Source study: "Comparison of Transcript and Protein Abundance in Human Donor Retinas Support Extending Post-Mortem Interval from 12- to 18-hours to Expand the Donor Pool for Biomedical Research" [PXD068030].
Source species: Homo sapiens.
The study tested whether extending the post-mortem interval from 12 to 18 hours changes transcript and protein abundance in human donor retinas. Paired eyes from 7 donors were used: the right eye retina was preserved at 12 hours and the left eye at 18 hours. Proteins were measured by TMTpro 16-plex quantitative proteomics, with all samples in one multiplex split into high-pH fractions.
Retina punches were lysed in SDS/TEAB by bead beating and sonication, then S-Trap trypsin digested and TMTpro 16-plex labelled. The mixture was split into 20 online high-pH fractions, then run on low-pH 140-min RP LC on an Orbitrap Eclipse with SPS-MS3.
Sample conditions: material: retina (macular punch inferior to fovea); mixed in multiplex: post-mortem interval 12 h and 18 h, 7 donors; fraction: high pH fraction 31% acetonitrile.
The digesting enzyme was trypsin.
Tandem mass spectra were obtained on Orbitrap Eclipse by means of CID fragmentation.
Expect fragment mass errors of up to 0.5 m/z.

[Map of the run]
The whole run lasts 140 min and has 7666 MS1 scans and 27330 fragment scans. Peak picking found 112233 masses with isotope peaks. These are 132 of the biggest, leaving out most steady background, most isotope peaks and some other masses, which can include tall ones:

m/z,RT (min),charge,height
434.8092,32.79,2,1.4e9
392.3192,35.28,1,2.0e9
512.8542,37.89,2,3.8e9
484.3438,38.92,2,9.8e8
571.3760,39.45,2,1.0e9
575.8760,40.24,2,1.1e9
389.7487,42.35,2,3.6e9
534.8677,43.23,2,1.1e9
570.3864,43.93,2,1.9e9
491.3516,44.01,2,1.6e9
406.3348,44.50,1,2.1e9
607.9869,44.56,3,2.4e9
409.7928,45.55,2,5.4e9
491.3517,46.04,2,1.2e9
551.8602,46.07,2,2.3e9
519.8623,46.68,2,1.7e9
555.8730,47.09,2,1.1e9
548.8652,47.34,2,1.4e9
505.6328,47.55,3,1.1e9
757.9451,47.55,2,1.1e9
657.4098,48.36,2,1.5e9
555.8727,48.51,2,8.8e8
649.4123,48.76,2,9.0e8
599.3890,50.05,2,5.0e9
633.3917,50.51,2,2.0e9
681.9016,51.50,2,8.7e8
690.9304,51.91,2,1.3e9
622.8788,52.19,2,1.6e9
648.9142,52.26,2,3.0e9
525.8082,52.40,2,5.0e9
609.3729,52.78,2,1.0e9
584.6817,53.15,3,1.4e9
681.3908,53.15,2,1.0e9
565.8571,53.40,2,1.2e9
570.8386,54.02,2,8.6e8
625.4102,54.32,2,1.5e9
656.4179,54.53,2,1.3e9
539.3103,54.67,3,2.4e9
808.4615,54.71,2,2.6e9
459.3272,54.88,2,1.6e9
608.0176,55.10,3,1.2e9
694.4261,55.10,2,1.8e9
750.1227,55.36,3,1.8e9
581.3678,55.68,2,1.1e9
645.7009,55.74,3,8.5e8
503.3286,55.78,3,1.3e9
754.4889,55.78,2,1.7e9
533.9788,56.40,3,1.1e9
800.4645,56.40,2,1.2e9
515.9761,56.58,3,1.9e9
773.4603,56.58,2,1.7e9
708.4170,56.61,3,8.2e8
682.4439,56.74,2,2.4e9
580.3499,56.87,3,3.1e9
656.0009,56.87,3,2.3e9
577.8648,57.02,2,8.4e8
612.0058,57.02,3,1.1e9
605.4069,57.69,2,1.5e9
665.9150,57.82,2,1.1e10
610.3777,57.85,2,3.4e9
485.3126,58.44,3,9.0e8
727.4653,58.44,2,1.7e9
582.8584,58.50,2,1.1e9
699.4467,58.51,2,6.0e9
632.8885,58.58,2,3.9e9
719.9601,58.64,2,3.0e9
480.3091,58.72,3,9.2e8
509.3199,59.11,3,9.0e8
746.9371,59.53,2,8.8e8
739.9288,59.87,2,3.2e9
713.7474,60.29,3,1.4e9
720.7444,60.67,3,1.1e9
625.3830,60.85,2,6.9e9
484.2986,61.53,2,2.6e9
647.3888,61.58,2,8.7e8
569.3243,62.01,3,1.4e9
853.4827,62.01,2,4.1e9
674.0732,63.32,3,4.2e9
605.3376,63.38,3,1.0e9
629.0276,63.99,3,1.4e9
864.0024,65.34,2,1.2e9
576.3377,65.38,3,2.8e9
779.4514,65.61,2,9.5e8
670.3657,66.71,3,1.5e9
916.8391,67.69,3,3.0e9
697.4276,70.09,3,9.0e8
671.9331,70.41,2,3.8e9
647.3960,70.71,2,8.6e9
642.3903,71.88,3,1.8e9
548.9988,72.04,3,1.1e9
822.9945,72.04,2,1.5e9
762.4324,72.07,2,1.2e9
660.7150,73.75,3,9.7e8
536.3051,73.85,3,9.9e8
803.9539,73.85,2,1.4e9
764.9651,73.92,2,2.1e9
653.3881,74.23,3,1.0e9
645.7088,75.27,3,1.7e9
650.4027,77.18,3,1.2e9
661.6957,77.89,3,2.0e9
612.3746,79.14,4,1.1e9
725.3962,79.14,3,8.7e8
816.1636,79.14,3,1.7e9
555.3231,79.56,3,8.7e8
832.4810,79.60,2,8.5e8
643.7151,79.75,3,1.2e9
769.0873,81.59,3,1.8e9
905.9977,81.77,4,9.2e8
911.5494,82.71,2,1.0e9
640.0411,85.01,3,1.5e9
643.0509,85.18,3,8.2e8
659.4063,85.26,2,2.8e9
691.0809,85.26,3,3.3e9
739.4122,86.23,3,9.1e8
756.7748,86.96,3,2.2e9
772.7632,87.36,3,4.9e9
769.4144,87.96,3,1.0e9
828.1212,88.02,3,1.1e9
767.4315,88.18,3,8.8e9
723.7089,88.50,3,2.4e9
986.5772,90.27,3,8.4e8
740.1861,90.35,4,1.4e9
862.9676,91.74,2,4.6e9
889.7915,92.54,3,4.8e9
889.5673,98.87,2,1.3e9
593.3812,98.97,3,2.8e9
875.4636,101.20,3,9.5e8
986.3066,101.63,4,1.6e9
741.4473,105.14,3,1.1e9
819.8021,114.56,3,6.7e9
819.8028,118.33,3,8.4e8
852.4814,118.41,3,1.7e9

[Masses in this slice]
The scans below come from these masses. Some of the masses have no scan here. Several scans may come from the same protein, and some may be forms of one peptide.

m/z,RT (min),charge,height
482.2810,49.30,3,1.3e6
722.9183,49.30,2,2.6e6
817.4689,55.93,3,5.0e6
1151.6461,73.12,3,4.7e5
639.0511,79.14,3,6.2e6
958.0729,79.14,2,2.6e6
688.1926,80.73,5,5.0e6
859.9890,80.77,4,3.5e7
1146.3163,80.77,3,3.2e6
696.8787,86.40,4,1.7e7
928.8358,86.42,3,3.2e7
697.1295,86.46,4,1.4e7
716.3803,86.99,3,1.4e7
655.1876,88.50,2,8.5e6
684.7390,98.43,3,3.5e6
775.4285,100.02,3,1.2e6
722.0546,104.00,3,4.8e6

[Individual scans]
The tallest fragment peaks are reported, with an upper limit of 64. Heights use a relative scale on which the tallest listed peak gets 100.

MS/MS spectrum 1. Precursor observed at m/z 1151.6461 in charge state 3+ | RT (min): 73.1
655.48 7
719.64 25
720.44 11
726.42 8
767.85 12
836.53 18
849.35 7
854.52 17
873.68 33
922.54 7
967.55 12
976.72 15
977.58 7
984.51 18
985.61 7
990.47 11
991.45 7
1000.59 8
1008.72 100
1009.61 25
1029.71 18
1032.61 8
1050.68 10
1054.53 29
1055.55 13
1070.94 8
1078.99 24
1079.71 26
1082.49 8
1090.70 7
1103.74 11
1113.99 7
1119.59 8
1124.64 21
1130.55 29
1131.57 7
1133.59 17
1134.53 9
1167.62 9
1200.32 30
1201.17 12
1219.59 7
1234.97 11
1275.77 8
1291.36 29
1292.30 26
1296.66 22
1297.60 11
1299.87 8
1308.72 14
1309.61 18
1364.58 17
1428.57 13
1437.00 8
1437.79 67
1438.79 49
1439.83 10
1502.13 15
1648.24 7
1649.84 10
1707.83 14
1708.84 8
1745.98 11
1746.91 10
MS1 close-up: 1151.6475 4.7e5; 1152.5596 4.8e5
Peaks accounted for:
* 726.42 = y3+
* 967.55 = y5+
* 1054.53 = y6+
* 1167.62 = y7+
* 1296.66 = y8+
* 1707.83 = y12+
* 1008.72 = y15++
* 1309.61 = y20++
* 836.53 = b2+
* 1032.61 = b4+
* 1308.72 = b6+
* 1437.79 = b7+
* 719.64 = b7++
* 767.85 = b8++
* 1745.98 = b10+
* 873.68 = b10++
* 1029.71 = b13++
* 1078.99 = b14++
* 1200.32 = b16++
* 1364.58 = b19++
* 1428.57 = b20++
* 1502.13 = b21++
* 1291.36 = b18-H2O++
* 854.52 = y4+ or y12++
* 1055.55 = y6+ isotope
* 1297.60 = y8+ isotope
* 1438.79 = b7+ isotope
* 1708.84 = y12+ isotope
* 1746.91 = b10+ isotope
Suggested sequence: (+304.21)-VK(+304.21)PVFEEPPNPTNVEISLQQM(+15.99)K(+304.21)
ID confidence: secure
Other possibilities: none close
Source protein: Tropomodulin-2 (TMOD2, Q9NZR1)

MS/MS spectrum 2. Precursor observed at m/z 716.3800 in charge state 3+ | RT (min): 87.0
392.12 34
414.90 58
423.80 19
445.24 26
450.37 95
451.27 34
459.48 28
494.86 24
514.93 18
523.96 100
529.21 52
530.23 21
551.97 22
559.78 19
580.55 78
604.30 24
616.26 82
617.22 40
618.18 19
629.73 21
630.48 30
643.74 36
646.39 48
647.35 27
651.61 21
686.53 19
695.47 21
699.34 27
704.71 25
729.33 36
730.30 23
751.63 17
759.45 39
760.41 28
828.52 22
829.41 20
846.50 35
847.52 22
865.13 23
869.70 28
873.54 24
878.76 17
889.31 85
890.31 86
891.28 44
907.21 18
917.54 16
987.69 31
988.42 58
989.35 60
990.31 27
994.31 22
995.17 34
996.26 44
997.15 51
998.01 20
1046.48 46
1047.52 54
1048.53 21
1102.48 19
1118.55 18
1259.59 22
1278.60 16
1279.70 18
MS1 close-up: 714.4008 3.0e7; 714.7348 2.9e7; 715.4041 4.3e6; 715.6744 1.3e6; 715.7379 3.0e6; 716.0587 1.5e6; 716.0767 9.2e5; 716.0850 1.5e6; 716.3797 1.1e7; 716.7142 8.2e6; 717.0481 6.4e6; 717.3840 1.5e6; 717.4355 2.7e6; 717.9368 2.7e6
Peaks accounted for:
* 392.12 = y3+
* 529.21 = y4+
* 616.26 = y5+
* 729.33 = y6+
* 889.31 = y7+
* 445.24 = y7++
* 988.42 = y8+
* 494.86 = y8++
* 651.61 = y11++
* 751.63 = y13++
* 646.39 = b3+
* 759.45 = b4+
* 846.50 = b5+
* 917.54 = b6+
* 1046.48 = b7+
* 580.55 = b8++
* 629.73 = b9++
* 878.76 = b13++
* 907.21 = b14++
* 828.52 = b5-H2O+
* 869.70 = b13-H2O++
* 530.23 = y4+ isotope
* 617.22 = y5+ isotope
* 847.52 = b5+ isotope
Suggested sequence: (+304.21)-VLELSAELVC(+57.02)LSHGC(+57.02)R
ID confidence: secure
Other possibilities: none close
Source protein: Fatty acid CoA ligase Acsl3 (ACSL3, O95573)

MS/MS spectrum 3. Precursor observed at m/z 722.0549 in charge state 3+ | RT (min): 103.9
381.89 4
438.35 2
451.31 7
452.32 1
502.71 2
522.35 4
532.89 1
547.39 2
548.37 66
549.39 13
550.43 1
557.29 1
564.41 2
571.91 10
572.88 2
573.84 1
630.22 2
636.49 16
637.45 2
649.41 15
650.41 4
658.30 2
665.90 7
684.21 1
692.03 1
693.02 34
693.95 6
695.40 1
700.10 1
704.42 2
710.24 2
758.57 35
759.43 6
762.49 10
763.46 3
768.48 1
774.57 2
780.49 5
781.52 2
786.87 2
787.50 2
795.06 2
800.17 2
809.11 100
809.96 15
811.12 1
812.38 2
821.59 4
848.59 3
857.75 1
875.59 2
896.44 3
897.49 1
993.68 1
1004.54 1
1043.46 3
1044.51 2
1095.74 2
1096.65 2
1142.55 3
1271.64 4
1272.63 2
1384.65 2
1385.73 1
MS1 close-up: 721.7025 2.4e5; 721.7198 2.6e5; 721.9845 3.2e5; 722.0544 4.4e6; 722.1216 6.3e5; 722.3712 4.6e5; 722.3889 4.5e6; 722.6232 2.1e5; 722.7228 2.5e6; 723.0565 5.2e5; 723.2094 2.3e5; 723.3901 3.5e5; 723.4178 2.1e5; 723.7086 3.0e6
Peaks accounted for:
* 451.31 = y1+
* 548.37 = y2+
* 649.41 = y3+
* 780.49 = y4+
* 896.44 = b5+
* 1043.46 = b6+
* 522.35 = b6++
* 1142.55 = b7+
* 571.91 = b7++
* 1271.64 = b8+
* 636.49 = b8++
* 1384.65 = b9+
* 693.02 = b9++
* 758.57 = b10++
* 809.11 = b11++
* 762.49 = y4-H2O+
* 875.59 = y5-H2O+
* 848.59 = b12-H2O++
* 452.32 = y1+ isotope
* 549.39 = y2+ isotope
* 650.41 = y3+ isotope
* 897.49 = b5+ isotope
* 1044.51 = b6+ isotope
* 1272.63 = b8+ isotope
* 1385.73 = b9+ isotope
Suggested sequence: (+304.21)-VDFDDFVELMTPK(+304.21)
ID confidence: secure
Other possibilities: none close
Source protein: Calcium-binding protein 5 (CABP5, Q9NP86)

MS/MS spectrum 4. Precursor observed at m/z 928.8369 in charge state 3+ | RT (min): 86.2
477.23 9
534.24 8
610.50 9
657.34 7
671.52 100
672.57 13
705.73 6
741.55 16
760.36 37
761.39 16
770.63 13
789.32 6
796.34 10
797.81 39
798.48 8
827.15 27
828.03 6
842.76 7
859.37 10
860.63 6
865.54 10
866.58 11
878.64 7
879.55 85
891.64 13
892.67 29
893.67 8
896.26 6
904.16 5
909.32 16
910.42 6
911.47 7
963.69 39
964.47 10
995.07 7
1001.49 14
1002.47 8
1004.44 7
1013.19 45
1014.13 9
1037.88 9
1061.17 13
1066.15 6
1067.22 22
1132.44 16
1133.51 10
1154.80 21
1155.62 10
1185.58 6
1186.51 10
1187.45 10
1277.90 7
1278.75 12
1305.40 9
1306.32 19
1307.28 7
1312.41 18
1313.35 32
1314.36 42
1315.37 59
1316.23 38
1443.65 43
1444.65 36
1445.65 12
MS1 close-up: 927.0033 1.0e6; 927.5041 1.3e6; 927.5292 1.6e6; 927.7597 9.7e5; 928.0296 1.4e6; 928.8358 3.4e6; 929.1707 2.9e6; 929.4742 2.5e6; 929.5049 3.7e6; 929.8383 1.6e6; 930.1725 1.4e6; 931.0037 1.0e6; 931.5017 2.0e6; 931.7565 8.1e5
Peaks accounted for:
* 534.24 = y4+
* 760.36 = y6+
* 859.37 = y7+
* 1001.49 = y9+
* 1132.44 = y10+
* 1443.65 = y13+
* 995.07 = y15++
* 1154.80 = y18++
* 477.23 = b2+
* 796.34 = b5+
* 909.32 = b6+
* 671.52 = b7++
* 770.63 = b9++
* 827.15 = b10++
* 892.67 = b11++
* 963.69 = b13++
* 1013.19 = b14++
* 761.39 = y6+ isotope
* 910.42 = b6+ isotope
* 1002.47 = y9+ isotope
* 1133.51 = y10+ isotope
* 1444.65 = y13+ isotope
Suggested sequence: (+304.21)-GDTSMLK(+304.21)PTLMAAVPEIMDR
ID confidence: secure
Other possibilities: none close
Source protein: Fatty acid CoA ligase Acsl3 (ACSL3, O95573)

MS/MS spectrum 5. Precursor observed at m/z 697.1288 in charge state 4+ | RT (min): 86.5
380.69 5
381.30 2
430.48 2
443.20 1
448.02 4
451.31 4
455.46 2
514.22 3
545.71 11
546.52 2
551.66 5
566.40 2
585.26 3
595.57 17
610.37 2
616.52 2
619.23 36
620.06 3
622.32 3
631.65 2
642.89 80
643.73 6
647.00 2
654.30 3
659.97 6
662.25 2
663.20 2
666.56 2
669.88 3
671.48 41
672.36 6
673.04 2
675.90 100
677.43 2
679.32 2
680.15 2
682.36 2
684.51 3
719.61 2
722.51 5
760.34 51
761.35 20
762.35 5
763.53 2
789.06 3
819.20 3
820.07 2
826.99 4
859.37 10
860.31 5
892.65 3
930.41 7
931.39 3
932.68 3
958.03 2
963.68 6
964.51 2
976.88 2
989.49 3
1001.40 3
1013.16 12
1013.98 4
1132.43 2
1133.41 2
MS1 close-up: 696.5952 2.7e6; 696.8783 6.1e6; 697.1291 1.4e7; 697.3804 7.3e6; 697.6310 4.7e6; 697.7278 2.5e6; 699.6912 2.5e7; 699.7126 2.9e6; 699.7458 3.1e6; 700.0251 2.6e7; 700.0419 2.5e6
Peaks accounted for:
* 760.34 = y6+
* 859.37 = y7+
* 930.41 = y8+
* 1001.40 = y9+
* 1132.43 = y10+
* 722.51 = y13++
* 671.48 = b7++
* 826.99 = b10++
* 892.65 = b11++
* 963.68 = b13++
* 1013.16 = b14++
* 761.35 = y6+ isotope
* 860.31 = y7+ isotope
* 931.39 = y8+ isotope
* 1133.41 = y10+ isotope
Suggested sequence: (+304.21)-GDTSMLK(+304.21)PTLMAAVPEIMDR isolated at M+1
ID confidence: probable
Other possibilities: none close
Source protein: Fatty acid CoA ligase Acsl3 (ACSL3, O95573)

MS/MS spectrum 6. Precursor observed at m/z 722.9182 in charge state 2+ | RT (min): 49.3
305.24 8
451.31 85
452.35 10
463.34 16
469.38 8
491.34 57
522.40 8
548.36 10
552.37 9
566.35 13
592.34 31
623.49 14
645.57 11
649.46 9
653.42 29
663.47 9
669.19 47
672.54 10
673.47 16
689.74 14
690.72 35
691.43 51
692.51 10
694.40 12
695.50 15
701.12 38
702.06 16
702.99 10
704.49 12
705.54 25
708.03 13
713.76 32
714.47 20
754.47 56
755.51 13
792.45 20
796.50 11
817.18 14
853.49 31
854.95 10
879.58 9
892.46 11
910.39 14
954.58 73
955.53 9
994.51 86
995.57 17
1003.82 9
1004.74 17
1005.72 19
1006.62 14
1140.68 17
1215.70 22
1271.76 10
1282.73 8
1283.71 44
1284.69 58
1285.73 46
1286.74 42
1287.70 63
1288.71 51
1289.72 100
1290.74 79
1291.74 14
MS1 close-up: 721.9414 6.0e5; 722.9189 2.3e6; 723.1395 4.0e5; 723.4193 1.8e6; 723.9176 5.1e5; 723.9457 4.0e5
Peaks accounted for:
* 451.31 = y1+
* 566.35 = y2+
* 653.42 = y3+
* 754.47 = y4+
* 853.49 = y5+
* 954.58 = y6+
* 491.34 = b1+
* 592.34 = b2+
* 691.43 = b3+
* 792.45 = b4+
* 879.58 = b5+
* 994.51 = b6+
* 548.36 = y2-H2O+
* 673.47 = b3-H2O+
* 463.34 = a1+
* 663.47 = a3+
* 713.76 = parent-H2O++
* 452.35 = y1+ isotope
* 692.51 = b3+ isotope
* 755.51 = y4+ isotope
* 955.53 = y6+ isotope
* 995.57 = b6+ isotope
Suggested sequence: (+304.21)-WTVTSDK(+304.21)
ID confidence: secure
Other possibilities: none close
Source protein: Complex I intermediate-associated protein 30, mitochondrial (NDUFAF1, Q9Y375)

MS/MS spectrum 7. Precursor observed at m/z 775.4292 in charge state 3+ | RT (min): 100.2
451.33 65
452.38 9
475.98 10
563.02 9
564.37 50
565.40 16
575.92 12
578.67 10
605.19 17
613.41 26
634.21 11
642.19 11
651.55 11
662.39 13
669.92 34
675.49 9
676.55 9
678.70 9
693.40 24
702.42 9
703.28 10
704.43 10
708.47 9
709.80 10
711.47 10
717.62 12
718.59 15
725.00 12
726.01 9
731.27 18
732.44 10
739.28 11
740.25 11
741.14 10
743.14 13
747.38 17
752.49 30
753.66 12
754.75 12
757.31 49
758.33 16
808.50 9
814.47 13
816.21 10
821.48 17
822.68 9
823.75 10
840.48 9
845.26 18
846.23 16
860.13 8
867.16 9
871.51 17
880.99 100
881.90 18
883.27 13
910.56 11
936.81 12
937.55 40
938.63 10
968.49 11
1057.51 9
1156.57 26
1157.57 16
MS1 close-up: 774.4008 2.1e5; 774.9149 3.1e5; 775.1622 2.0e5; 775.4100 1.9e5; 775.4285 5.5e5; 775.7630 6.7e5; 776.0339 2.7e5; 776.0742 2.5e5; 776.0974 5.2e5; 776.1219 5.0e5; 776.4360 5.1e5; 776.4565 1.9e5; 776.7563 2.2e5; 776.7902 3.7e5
Peaks accounted for:
* 451.33 = y1+
* 564.37 = y2+
* 693.40 = y3+
* 821.48 = y4+
* 968.49 = y5+
* 1057.51 = b6+
* 1156.57 = b7+
* 752.49 = b10++
* 880.99 = b12++
* 937.55 = b13++
* 669.92 = b9-H2O++
* 910.56 = y12++ or b5+
* 452.38 = y1+ isotope
* 565.40 = y2+ isotope
* 1157.57 = b7+ isotope
Suggested sequence: (+304.21)-ISFEEFVSLM(+15.99)QELK(+304.21)
ID confidence: secure
Other possibilities: none close
Source protein: Plastin-1 (PLS1, Q14651)

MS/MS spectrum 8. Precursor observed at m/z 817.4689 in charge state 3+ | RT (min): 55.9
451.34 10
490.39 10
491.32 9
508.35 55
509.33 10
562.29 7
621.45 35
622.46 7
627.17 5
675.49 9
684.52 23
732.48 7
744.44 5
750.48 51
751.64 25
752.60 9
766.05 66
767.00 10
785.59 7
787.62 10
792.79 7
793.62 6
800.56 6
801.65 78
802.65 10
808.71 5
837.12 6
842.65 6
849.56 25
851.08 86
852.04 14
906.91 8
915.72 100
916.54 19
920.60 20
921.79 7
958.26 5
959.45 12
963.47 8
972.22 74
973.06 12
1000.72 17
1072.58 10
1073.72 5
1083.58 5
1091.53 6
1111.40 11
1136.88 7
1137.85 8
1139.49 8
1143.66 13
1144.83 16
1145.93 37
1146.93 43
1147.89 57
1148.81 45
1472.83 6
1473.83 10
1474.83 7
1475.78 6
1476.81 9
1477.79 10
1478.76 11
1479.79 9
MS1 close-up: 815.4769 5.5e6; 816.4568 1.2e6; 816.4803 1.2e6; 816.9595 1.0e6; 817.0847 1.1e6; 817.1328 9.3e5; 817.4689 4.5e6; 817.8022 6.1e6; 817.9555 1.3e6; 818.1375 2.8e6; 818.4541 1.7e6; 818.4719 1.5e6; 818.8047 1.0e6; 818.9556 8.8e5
Peaks accounted for:
* 451.34 = y1+
* 508.35 = y2+
* 621.45 = y3+
* 750.48 = y4+
* 849.56 = y5+
* 920.60 = y6+
* 1083.58 = y7+
* 684.52 = b6++
* 766.05 = b7++
* 801.65 = b8++
* 851.08 = b9++
* 915.72 = b10++
* 972.22 = b11++
* 1000.72 = b12++
* 732.48 = y4-H2O+
* 675.49 = b6-H2O++
* 490.39 = y2-H2O+ or b3++
* 509.33 = y2+ isotope
* 622.46 = y3+ isotope
* 751.64 = y4+ isotope
* 921.79 = y6+ isotope
Suggested sequence: (+304.21)-K(+304.21)IENC(+57.02)NYAVELGK(+304.21)
ID confidence: uncertain
Other possibilities: (+304.21)-K(+304.21)LENC(+57.02)NYAVELGK(+304.21) - uncertain
Leucine and isoleucine cannot be told apart here.
Source protein: Plastin-1 (PLS1, Q14651) (or a close relative)

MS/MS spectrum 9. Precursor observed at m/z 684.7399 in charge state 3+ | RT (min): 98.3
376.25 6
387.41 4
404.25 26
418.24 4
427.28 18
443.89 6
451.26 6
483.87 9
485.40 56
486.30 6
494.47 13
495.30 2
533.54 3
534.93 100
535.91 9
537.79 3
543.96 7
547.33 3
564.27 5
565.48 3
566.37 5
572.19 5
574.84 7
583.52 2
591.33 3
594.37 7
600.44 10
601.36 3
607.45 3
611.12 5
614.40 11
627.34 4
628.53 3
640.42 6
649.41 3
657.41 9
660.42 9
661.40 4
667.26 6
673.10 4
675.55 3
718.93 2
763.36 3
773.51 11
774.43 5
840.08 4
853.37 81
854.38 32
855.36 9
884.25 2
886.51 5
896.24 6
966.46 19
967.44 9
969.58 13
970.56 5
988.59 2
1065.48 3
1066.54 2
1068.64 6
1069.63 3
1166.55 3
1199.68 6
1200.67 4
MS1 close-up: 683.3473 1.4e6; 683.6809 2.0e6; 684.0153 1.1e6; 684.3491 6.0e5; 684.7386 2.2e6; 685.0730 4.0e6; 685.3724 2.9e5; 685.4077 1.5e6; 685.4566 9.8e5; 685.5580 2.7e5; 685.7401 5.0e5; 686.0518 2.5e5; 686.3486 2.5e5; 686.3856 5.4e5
Peaks accounted for:
* 627.34 = y5+
* 853.37 = y7+
* 427.28 = y7++
* 966.46 = y8+
* 483.87 = y8++
* 1065.48 = y9+
* 1166.55 = y10+
* 418.24 = b1+
* 660.42 = b3+
* 773.51 = b4+
* 886.51 = b5+
* 494.47 = b6++
* 543.96 = b7++
* 1199.68 = b8+
* 600.44 = b8++
* 969.58 = b6-H2O+
* 1068.64 = b7-H2O+
* 534.93 = b7-H2O++
* 661.40 = b3+ isotope
* 774.43 = b4+ isotope
* 854.38 = y7+ isotope
* 967.44 = y8+ isotope
* 970.56 = b6-H2O+ isotope
* 1066.54 = y9+ isotope
* 1069.63 = b7-H2O+ isotope
* 1200.67 = b8+ isotope
Suggested sequence: (+304.21)-LLEILTVLPEEVHSR
ID confidence: secure
Other possibilities: none close
Source protein: Transportin-3 (TNPO3, Q9Y5L0)

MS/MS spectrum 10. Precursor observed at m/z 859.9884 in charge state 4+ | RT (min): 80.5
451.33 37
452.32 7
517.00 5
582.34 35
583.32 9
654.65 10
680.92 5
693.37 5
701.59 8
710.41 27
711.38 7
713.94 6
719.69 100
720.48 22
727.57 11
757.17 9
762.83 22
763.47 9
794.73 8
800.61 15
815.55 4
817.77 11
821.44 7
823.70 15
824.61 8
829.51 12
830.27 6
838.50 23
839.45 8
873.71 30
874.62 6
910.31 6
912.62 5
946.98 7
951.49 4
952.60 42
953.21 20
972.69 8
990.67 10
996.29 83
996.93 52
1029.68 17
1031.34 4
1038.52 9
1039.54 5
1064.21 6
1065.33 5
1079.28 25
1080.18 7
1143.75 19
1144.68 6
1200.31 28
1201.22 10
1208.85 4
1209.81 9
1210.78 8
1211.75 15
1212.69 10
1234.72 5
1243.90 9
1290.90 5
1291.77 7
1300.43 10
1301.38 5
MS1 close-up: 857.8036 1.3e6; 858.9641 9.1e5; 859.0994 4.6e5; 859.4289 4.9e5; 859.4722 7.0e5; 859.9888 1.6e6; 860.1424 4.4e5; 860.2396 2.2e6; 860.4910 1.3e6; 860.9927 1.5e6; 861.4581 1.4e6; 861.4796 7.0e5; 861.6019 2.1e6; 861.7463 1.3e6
Relative to scan 1, the neutral mass is about 15.99 Da lighter. Shared peaks include scan 1's b7++, b10++, b13++, b14++ and b16++. Moved by the same mass: scan 1's y3+ to 710.41, y5+ to 951.49, y6+ to 1038.52.
Peaks accounted for:
* 451.33 = y1+
* 582.34 = y2+
* 710.41 = y3+
* 838.50 = y4+
* 951.49 = y5+
* 1038.52 = y6+
* 517.00 = b4++
* 719.69 = b7++
* 873.71 = b10++
* 972.69 = b12++
* 1029.68 = b13++
* 1079.28 = b14++
* 1143.75 = b15++
* 1200.31 = b16++
* 1300.43 = b18++
* 693.37 = y3-NH3+
* 821.44 = y4-NH3+
* 1290.90 = b6-H2O+
* 1234.72 = b17-H2O++
* 1243.90 = b17++ or y19-H2O++
* 452.32 = y1+ isotope
* 583.32 = y2+ isotope
* 711.38 = y3+ isotope
* 839.45 = y4+ isotope
* 1039.54 = y6+ isotope
Suggested sequence: (+304.21)-VK(+304.21)PVFEEPPNPTNVEISLQQMK(+304.21)
ID confidence: secure
Other possibilities: none close
Source protein: Tropomodulin-2 (TMOD2, Q9NZR1)

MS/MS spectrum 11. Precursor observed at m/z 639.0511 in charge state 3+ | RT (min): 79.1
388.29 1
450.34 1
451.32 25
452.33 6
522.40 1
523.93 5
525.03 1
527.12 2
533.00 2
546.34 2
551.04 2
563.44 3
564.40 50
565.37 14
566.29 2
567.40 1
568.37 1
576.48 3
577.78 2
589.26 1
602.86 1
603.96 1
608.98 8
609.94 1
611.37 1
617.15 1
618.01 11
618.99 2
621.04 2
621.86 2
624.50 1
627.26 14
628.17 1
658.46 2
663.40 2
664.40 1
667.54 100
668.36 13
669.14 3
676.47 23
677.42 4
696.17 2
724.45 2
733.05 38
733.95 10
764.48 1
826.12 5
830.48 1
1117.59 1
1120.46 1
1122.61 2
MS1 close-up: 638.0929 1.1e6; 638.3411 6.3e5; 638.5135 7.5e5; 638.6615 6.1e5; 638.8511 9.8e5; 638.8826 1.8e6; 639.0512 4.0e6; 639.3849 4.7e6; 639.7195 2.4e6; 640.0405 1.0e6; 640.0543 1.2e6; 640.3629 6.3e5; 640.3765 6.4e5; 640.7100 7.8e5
Peaks accounted for:
* 451.32 = y1+
* 564.40 = y2+
* 663.40 = y3+
* 576.48 = b8++
* 627.26 = b9++
* 676.47 = b10++
* 733.05 = b11++
* 523.93 = b7-H2O++
* 618.01 = b9-H2O++
* 667.54 = b10-H2O++
* 452.33 = y1+ isotope
* 565.37 = y2+ isotope
* 664.40 = y3+ isotope
Suggested sequence: (+304.21)-SEPLVSFSTVLK(+304.21)
ID confidence: probable
Other possibilities: none close
Source protein: Norrin (NDP, Q00604)

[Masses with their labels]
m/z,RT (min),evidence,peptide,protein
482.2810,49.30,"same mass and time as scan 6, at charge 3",(+304.21)-WTVTSDK(+304.21),NDUFAF1
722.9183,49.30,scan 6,(+304.21)-WTVTSDK(+304.21),NDUFAF1
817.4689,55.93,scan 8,(+304.21)-K(+304.21)IENC(+57.02)NYAVELGK(+304.21) (I or L uncertain),PLS1 (or a close relative)
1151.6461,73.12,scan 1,(+304.21)-VK(+304.21)PVFEEPPNPTNVEISLQQM(+15.99)K(+304.21),TMOD2
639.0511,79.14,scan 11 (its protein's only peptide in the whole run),(+304.21)-SEPLVSFSTVLK(+304.21),NDP (rests on one peptide)
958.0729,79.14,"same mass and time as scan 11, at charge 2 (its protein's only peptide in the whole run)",(+304.21)-SEPLVSFSTVLK(+304.21),NDP (rests on one peptide)
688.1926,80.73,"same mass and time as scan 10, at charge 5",(+304.21)-VK(+304.21)PVFEEPPNPTNVEISLQQMK(+304.21),TMOD2
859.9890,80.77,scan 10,(+304.21)-VK(+304.21)PVFEEPPNPTNVEISLQQMK(+304.21),TMOD2
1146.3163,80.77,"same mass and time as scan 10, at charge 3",(+304.21)-VK(+304.21)PVFEEPPNPTNVEISLQQMK(+304.21),TMOD2
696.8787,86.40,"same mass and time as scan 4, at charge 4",(+304.21)-GDTSMLK(+304.21)PTLMAAVPEIMDR,ACSL3
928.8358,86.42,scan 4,(+304.21)-GDTSMLK(+304.21)PTLMAAVPEIMDR,ACSL3
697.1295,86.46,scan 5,(+304.21)-GDTSMLK(+304.21)PTLMAAVPEIMDR isolated at M+1,ACSL3
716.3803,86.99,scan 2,(+304.21)-VLELSAELVC(+57.02)LSHGC(+57.02)R,ACSL3
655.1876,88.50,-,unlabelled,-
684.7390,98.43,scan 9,(+304.21)-LLEILTVLPEEVHSR,TNPO3
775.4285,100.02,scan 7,(+304.21)-ISFEEFVSLM(+15.99)QELK(+304.21),PLS1
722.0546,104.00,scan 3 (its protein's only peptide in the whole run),(+304.21)-VDFDDFVELMTPK(+304.21),CABP5 (rests on one peptide)

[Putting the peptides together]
- Scans 2, 4 and 5: 2 peptides of Fatty acid CoA ligase Acsl3 (ACSL3, O95573). These scans cover residues 333-348 and 370-389 of its 720 residues.
- Scans 7 and 8: 2 peptides of Plastin-1 (PLS1, Q14651). These scans cover residues 71-84 and 457-469 of its 629 residues. 1 of the peptides could also come from a close relative.